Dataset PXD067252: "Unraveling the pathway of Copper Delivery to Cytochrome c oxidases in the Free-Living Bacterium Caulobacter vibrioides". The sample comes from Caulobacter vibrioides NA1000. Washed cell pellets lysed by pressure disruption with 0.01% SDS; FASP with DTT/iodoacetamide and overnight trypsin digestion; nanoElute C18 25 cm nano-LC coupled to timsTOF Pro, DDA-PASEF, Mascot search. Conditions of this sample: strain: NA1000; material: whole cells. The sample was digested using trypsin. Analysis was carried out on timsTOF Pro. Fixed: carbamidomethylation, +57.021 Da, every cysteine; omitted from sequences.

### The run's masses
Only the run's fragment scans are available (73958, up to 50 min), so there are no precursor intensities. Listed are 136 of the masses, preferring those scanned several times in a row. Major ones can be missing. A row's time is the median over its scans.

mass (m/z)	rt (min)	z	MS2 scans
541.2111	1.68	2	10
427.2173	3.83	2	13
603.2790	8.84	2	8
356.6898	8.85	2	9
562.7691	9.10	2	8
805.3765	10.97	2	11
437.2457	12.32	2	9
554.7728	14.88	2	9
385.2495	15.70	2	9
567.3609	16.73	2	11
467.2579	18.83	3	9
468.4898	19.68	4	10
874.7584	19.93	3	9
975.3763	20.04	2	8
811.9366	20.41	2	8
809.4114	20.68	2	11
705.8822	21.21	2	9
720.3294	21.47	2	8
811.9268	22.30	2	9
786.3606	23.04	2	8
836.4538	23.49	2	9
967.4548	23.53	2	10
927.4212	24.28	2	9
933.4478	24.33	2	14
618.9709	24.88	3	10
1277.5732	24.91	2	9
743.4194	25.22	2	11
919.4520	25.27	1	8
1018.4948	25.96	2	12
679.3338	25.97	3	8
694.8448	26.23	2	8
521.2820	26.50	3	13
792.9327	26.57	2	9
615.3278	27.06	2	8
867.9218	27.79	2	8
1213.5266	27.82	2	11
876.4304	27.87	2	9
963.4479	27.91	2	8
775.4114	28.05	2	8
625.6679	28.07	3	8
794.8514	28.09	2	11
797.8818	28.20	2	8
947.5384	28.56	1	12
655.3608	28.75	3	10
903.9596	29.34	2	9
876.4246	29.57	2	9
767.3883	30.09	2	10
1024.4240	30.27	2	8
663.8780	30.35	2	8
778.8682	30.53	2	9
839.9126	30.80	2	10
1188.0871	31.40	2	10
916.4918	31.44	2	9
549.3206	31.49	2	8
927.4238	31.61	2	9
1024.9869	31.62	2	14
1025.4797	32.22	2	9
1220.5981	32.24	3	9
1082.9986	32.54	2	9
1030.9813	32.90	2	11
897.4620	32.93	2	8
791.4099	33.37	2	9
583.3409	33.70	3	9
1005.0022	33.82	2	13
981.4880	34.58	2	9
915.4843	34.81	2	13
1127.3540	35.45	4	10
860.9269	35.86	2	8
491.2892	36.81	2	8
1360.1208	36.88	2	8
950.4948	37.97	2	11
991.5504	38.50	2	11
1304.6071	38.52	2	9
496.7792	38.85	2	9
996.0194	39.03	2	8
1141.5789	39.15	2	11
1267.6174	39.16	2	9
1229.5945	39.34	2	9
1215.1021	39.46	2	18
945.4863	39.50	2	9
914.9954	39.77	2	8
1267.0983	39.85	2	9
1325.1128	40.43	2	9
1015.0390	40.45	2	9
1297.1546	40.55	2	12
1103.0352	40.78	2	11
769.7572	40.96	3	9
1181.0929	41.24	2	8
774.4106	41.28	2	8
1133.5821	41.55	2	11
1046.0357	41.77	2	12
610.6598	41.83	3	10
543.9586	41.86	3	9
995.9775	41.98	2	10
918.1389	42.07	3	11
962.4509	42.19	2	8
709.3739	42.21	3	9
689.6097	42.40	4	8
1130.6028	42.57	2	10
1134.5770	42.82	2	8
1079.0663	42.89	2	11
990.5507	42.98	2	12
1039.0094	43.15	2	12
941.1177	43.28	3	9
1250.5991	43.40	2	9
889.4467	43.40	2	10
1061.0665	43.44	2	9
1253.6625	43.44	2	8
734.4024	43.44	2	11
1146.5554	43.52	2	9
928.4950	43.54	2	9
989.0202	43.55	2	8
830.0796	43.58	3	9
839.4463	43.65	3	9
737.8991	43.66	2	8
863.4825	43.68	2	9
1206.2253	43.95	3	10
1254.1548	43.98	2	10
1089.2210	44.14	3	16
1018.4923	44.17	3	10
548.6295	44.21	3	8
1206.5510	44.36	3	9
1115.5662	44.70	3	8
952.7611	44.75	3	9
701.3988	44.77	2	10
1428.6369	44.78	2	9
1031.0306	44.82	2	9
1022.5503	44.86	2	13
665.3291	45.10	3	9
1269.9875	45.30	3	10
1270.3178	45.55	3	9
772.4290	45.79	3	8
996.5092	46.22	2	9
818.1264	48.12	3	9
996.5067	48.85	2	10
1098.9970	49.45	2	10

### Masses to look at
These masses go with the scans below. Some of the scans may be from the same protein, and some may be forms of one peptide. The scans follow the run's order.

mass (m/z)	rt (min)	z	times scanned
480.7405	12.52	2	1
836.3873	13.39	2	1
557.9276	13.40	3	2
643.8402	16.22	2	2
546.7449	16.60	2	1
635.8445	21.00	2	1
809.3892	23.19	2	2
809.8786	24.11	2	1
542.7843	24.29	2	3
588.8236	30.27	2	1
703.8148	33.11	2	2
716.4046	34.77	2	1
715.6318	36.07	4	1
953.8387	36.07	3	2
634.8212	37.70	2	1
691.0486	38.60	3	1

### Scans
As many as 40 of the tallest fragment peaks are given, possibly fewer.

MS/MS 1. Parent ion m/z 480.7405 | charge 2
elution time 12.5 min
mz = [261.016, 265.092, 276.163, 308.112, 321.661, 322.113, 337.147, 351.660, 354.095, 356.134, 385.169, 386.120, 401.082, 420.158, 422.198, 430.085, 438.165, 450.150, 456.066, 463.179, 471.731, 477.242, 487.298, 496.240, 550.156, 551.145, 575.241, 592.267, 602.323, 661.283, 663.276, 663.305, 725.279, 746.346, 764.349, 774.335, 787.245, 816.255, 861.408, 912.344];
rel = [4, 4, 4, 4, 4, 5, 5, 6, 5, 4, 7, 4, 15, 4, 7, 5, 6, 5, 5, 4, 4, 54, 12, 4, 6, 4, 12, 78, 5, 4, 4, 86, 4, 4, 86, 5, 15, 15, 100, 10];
Fragment annotation: 861.408 y9; 764.349 y8; 663.305 y7; 592.267 y6; 477.242 y5; 575.241 y6-NH3; 422.198 y9-H2O++; 385.169 int. PTAN(deam); 746.346 y8-H2O; 276.163 y2; 471.731 p-H2O++
Best candidate: VPTAN(deam)GGSTR 0.99

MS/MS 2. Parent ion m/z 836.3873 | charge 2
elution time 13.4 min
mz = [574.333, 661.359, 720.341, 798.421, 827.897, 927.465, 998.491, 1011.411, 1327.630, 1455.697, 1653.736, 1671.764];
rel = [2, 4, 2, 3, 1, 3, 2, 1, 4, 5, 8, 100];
Fragment annotation: 1671.764 p; 1455.697 y13; 661.359 y6; 1327.630 y12; 927.465 y8; 798.421 y7; 998.491 y9; 574.333 y5; 1011.411 b9
Best candidate: SEQNNTAEHSTGQLR 0.99

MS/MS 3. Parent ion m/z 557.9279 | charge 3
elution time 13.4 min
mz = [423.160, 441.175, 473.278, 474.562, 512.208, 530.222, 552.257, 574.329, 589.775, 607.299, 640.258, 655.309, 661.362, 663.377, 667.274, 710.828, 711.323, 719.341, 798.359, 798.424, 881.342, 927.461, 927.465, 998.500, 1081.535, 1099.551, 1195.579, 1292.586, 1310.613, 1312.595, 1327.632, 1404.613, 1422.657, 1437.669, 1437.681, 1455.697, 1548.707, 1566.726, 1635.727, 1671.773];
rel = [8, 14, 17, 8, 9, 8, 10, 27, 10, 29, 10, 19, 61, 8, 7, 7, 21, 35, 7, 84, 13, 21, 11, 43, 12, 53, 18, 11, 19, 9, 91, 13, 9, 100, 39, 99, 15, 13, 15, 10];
Same neutral mass as scan 2, at another charge and at about the same time. Recurring here: scan 2's y5, y6, y7, y8, y9, y12 and y13.
Fragment annotation: 1455.697 y13; 1327.632 y12; 798.424 y7; 661.362 y6; 1099.551 y10; 998.500 y9; 1437.681 y13-H2O; 719.341 y13-H2O++; 607.299 y11++; 574.329 y5; 1310.613 y12-NH3; 655.309 y12-H2O++; 1195.579 y11-H2O; 473.278 y4; 441.175 b4-H2O; 1566.726 y14-H2O; 1081.535 y10-H2O; 927.465 y8; 552.257 p-NH3+++; 1671.773 p
Best candidate: SEQNNTAEHSTGQLR 0.99

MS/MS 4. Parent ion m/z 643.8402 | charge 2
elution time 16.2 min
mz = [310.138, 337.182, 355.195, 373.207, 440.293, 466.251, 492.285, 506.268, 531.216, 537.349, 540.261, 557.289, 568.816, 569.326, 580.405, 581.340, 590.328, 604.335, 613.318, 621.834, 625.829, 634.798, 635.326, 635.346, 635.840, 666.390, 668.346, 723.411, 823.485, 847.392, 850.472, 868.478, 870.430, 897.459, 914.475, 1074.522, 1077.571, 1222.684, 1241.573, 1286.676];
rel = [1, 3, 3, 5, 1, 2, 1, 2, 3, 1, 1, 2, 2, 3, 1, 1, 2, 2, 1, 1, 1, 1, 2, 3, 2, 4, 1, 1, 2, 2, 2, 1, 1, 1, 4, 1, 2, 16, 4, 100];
Fragment annotation: 1286.676 p; 373.207 y3; 914.475 b8; 666.390 b6; 355.195 y3-H2O; 557.289 y5-CH4SO; 850.472 b8-CH4SO; 635.326 p-NH3++; 847.392 y7; 506.268 b9++; 537.349 b5; 1074.522 y9; 440.293 b4
Best candidate: VLARPEM(ox)TPEK 0.90

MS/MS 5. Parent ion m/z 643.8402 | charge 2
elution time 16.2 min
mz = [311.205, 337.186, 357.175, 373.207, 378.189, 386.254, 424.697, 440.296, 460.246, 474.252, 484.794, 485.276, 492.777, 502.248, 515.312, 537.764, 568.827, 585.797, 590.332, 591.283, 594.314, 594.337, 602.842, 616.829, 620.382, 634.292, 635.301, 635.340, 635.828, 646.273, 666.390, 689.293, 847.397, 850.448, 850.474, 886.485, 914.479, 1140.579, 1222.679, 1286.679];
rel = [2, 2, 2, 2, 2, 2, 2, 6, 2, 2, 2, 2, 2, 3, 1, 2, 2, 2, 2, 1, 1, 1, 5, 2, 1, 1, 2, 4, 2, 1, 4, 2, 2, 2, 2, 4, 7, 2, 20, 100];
The same precursor as scan 4 and at about the same time. The peaks in common include scan 4's b4, b6, b8, y3 and y7.
Fragment annotation: 1286.679 p; 914.479 b8; 440.296 b4; 635.340 p-NH3++; 886.485 a8; 666.390 b6; 502.248 y8++; 847.397 y7; 1140.579 b10; 850.474 b8-CH4SO; 474.252 y4; 537.764 y9++; 585.797 y10-NH3++; 373.207 y3; 594.314 y10++
Best candidate: VLARPEM(ox)TPEK 0.99

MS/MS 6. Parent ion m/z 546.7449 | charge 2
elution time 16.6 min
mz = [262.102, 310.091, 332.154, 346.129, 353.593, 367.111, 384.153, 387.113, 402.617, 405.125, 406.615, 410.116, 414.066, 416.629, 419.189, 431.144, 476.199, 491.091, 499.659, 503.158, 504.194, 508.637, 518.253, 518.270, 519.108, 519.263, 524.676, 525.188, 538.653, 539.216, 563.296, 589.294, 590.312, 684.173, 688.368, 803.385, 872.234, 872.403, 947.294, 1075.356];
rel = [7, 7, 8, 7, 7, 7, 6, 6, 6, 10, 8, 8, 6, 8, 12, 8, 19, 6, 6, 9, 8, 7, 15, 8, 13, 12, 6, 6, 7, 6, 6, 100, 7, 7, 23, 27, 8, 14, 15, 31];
Fragment annotation: 589.294 y5; 803.385 y7; 688.368 y6; 476.199 a5; 518.253 y4; 872.403 y8-H2O; 419.189 y3; 405.125 b4; 504.194 b5; 262.102 a3; 387.113 b4-H2O
Best candidate: DSSDVAVEDR 0.99

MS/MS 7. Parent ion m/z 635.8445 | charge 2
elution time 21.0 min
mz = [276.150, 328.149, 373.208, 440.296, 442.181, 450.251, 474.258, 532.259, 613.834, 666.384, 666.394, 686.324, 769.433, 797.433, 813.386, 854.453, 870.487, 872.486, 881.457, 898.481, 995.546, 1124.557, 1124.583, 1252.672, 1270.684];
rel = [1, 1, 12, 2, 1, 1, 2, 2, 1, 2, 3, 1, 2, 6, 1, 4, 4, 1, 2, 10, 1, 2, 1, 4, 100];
Relative to scan 4, the neutral mass is about 15.99 Da lighter. Shared peaks include that scan's b4, b6 and y3. Shifted by that mass: that scan's b8 to 898.481.
Fragment annotation: 1270.684 p; 373.208 y3; 898.481 b8; 797.433 b7; 870.487 a8; 666.394 b6; 440.296 b4; 881.457 b8-NH3; 474.258 y4; 813.386 y7-H2O; 1124.583 b10; 995.546 b9; 328.149 int. TPE
Best candidate: VLARPEMTPEK 0.99

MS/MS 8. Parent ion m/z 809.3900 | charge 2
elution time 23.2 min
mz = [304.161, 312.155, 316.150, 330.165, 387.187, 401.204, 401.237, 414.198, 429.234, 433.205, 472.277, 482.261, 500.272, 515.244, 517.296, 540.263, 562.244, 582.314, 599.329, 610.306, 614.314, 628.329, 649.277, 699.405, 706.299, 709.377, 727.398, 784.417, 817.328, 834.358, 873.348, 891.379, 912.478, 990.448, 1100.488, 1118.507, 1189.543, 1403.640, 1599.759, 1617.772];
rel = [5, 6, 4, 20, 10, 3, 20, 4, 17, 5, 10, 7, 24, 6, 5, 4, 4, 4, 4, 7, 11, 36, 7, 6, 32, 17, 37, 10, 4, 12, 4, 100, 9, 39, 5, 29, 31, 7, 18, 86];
Fragment annotation: 891.379 y8; 1617.772 p; 990.448 y9; 727.398 b7; 628.329 b6; 706.299 y6; 1189.543 y11; 1118.507 y10; 500.272 b5; 401.237 a4; 330.165 b3; 429.234 b4; 834.358 y7; 784.417 b8; 387.187 int. TDVA; 472.277 a5; 912.478 b9; 649.277 y5; 1403.640 y13; 482.261 b5-H2O; 312.155 b3-H2O; 699.405 a7; 304.161 y2; 1100.488 y10-H2O; 433.205 y3; 316.150 int. TDV; 562.244 y4; 817.328 y7-NH3; 414.198 int. DVAQ
Best candidate: LTDVAQVGQGSEEER 0.99

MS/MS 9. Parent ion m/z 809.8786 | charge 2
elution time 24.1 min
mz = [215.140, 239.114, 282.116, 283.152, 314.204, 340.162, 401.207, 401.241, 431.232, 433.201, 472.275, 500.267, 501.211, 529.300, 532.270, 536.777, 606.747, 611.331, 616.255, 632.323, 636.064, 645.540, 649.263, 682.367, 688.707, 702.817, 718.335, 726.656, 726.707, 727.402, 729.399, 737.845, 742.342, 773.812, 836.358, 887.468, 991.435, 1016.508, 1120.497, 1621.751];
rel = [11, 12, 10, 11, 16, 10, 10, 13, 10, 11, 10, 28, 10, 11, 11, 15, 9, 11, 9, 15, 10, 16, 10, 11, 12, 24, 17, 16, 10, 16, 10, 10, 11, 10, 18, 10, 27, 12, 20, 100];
Fragment annotation: 500.267 b5; 991.435 y9; 702.817 y13++; 727.402 b7; 215.140 b2; 433.201 y3; 472.275 a5
Best candidate: LTDVAQVGQ(deam)GSEEER 0.30

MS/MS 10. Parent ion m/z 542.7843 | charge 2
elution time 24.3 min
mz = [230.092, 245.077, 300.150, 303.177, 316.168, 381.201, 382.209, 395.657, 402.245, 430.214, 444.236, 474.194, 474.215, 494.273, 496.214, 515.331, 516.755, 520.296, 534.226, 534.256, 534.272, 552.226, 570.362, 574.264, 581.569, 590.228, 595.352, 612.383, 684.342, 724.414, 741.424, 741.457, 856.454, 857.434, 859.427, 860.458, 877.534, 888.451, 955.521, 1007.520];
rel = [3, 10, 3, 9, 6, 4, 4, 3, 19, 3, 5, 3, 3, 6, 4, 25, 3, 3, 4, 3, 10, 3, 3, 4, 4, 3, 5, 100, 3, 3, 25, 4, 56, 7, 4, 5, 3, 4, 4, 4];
Fragment annotation: 612.383 y5; 856.454 y7; 515.331 y4; 741.424 y6; 402.245 y3; 245.077 int. DE; 534.272 p-NH3++; 303.177 y2; 595.352 y5-NH3; 955.521 y8; 552.226 b5-H2O
Best candidate: EVDEPLVQR 0.99

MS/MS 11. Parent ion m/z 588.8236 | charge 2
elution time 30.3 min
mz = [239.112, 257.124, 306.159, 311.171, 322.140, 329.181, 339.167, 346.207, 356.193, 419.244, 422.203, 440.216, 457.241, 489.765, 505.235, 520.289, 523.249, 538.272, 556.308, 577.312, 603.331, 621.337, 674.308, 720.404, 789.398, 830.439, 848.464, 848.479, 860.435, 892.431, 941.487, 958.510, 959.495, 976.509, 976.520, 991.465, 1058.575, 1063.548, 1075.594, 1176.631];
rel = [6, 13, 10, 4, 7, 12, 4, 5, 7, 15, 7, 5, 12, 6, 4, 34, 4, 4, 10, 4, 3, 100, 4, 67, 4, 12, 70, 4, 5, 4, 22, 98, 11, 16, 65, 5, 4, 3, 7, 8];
Fragment annotation: 621.337 y5; 958.510 y8-H2O; 848.464 y7; 720.404 y6; 976.520 y8; 520.289 y4; 419.244 y3; 257.124 int. QQ; 329.181 b3; 457.241 b4; 959.495 y8-NH3; 556.308 b5; 306.159 y2; 1176.631 p; 356.193 int. VQQ; 1075.594 y9; 440.216 b4-NH3; 1058.575 y9-NH3; 311.171 y5++; 603.331 y5-H2O
Best candidate: TVQQVTTLMR 0.99

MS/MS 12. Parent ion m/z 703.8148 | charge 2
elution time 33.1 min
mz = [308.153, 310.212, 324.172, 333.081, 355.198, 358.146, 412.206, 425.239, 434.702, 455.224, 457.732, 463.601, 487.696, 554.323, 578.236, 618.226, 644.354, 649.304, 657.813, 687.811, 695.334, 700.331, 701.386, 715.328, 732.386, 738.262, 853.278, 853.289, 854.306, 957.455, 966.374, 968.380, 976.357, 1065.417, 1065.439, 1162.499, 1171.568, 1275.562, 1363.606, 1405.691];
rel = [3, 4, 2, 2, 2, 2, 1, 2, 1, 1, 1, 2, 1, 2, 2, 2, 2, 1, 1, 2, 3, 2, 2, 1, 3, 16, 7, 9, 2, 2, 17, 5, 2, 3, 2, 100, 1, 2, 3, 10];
Fragment annotation: 1162.499 y10; 966.374 y8; 738.262 y6; 853.289 y7; 310.212 int. LPV; 578.236 y5; 1065.439 y9; 324.172 b3-H2O; 425.239 int. PVID
Best candidate: MLPVIDCGCGER 0.60; else MLPVIDCDCGAR 0.40
The evidence is split between these peptides.

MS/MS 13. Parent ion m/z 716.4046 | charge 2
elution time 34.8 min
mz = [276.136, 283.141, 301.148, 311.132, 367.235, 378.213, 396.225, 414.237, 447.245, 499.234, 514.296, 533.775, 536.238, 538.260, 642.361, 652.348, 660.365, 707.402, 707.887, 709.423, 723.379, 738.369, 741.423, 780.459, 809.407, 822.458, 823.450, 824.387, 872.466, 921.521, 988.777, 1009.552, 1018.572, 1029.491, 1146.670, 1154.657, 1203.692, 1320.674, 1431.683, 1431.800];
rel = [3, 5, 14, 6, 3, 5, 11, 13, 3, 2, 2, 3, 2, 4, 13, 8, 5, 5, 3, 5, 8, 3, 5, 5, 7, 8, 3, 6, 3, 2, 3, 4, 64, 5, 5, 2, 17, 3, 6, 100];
Fragment annotation: 1431.800 p; 1018.572 y9; 1203.692 y11; 301.148 int. DGK; 642.361 int. PVVAFQ; 414.237 b4; 396.225 b4-H2O; 723.379 y6; 652.348 y5; 822.458 y7; 707.402 p-H2O++; 709.423 b7; 1146.670 y10; 780.459 b8; 276.136 int. FQ; 707.887 p-NH3++; 367.235 int. PVVA; 1154.657 b11; 921.521 y8
Best candidate: LDGKPVVAFQVMK 0.99
Probable second peptide in the scan: EYVGHGHTVIVQSGAGLGAGYADDVYVK, 4+, precursor 716.36. Ions: 738.369 y6; 809.407 y7; 1029.491 y9; 1320.674 b12

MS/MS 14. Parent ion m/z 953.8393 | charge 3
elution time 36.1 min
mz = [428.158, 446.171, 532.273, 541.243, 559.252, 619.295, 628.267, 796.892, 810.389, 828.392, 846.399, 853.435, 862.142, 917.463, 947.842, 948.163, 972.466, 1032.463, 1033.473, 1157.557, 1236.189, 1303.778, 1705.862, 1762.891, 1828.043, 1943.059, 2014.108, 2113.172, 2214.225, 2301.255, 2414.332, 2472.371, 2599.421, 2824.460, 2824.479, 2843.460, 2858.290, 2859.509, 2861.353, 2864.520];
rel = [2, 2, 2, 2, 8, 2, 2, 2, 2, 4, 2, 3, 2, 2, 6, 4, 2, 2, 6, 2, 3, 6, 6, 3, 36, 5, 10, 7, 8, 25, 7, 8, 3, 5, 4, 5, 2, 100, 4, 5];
Fragment annotation: 2859.509 p; 1828.043 y17; 2301.255 y22; 2014.108 y19; 2214.225 y21; 559.252 b5; 2113.172 y20; 2414.332 y23; 1303.778 y12; 947.842 p-H2O+++; 1943.059 y18; 828.392 b8-H2O; 948.163 p-NH3+++; 2599.421 y25; 1236.189 y24++; 628.267 b6-H2O; 541.243 b5-H2O; 446.171 b4; 846.399 b8; 428.158 b4-H2O; 1032.463 b10
Best candidate: EMQGLSTVADPRPSSPPSGPEILIRPK 0.90

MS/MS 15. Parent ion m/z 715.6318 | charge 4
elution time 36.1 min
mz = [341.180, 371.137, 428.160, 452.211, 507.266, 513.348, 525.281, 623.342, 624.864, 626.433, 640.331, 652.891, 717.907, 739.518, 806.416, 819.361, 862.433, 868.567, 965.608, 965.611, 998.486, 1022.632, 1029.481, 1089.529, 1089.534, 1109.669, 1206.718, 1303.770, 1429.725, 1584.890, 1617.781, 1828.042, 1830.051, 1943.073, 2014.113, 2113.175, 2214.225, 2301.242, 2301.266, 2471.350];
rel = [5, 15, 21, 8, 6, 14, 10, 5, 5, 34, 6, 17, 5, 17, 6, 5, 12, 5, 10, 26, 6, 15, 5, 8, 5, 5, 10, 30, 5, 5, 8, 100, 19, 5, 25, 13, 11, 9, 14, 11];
The same neutral mass as scan 14, at another charge and at about the same time. Recurring here: that scan's y12, y17, y18, y19, y20, y21 and y22.
Fragment annotation: 1828.042 y17; 626.433 y5; 1303.770 y12; 965.611 y8; 2014.113 y19; 428.160 b4-H2O; 739.518 y6; 371.137 b3-H2O; 1022.632 y9; 2301.266 y22; 513.348 y4; 2113.175 y20; 2214.225 y21; 2471.350 y24; 525.281 int. PRPSS; 1206.718 y11; 1109.669 y10; 1943.073 y18; 868.567 y7
Best candidate: EMQGLSTVADPRPSSPPSGPEILIRPK 0.99

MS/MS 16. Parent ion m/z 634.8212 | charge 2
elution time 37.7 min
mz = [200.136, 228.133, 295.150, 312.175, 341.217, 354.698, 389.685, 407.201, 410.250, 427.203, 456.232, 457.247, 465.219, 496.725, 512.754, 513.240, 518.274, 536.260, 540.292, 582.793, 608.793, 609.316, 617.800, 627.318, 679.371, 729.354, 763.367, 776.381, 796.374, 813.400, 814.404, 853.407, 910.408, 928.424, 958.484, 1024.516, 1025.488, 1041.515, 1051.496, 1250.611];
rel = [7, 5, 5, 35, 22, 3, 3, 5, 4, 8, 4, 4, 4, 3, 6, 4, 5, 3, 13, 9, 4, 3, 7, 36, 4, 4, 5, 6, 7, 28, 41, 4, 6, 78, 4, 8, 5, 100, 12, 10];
Fragment annotation: 1041.515 y8; 928.424 y7; 627.318 y5; 312.175 y2; 813.400 y6; 341.217 b3; 540.292 y4; 427.203 y3; 796.374 y6-NH3; 200.136 a2; 910.408 y7-H2O; 407.201 y6++; 295.150 y2-NH3; 228.133 b2; 729.354 b6; 609.316 y5-H2O
Best candidate: NILDWSLDHR 0.50; else NLLDWSLDHR 0.50
I/L variants: identical fragment masses.

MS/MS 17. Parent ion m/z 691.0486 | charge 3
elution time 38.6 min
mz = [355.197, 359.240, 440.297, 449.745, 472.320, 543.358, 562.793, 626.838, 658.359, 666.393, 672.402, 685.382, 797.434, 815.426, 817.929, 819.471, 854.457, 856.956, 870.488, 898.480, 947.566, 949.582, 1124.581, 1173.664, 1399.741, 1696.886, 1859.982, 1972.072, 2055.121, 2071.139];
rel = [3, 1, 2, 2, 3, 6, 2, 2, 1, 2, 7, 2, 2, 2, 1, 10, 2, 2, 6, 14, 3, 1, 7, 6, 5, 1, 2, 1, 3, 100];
Relative to scan 7, this peptide measures about 800.45 Da heavier. Shared peaks include that scan's b4, b6, b7, b8 and b10. Moved by the same mass: scan 7's y3 to 1173.664 (y10 here).
Fragment annotation: 2071.139 p; 898.480 b8; 819.471 y7; 672.402 y6; 1124.581 b10; 1173.664 y10; 870.488 a8; 543.358 y5; 1399.741 b12; 947.566 y8; 355.197 int. PEK; 472.320 y4; 685.382 p-NH3+++; 449.745 b8++; 856.956 b15++; 562.793 b10++; 440.297 b4; 666.393 b6; 626.838 b11++; 797.434 b7; 359.240 y3; 1972.072 y17
Best candidate: VLARPEMTPEKFEAILAR 0.99

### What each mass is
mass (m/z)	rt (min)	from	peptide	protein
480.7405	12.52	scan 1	VPTAN(deam)GGSTR	acrB
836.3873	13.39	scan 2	SEQNNTAEHSTGQLR	acrB
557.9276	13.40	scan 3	SEQNNTAEHSTGQLR	acrB
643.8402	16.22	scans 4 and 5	VLARPEM(ox)TPEK	coaE
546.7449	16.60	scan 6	DSSDVAVEDR	acrB
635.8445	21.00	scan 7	VLARPEMTPEK	coaE
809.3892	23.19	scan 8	LTDVAQVGQGSEEER	acrB
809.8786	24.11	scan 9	LTDVAQVGQ(deam)GSEEER (only a guess)	acrB, if the peptide is right
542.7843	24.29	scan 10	EVDEPLVQR	acrB
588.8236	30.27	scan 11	TVQQVTTLMR	acrB
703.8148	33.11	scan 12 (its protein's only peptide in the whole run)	MLPVIDCGCGER (uncertain)	Uncharacterized protein (A0A0H3CCB3), if the peptide is right (rests on one peptide)
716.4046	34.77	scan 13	LDGKPVVAFQVMK	acrB
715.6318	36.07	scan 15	EMQGLSTVADPRPSSPPSGPEILIRPK	acrB
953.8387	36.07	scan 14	EMQGLSTVADPRPSSPPSGPEILIRPK	acrB
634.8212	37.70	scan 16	NILDWSLDHR (I or L uncertain)	acrB
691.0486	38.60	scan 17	VLARPEMTPEKFEAILAR	coaE

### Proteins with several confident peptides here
- Scans 1, 2, 3, 6, 8, 10, 11, 13, 14, 15 and 16: 9 peptides of Cation/multidrug efflux pump AcrB (acrB, A0A0H3CCS3). These scans cover residues 2-16, 136-144, 269-283, 288-300, 303-312, 520-529, 581-590, 687-713 and 775-784 of its 1041 residues. Scan 9 may belong here too.
- Scans 4, 5, 7 and 17: 2 peptides of Dephospho-CoA kinase (coaE, P58100). These scans cover residues 141-158 of its 199 residues.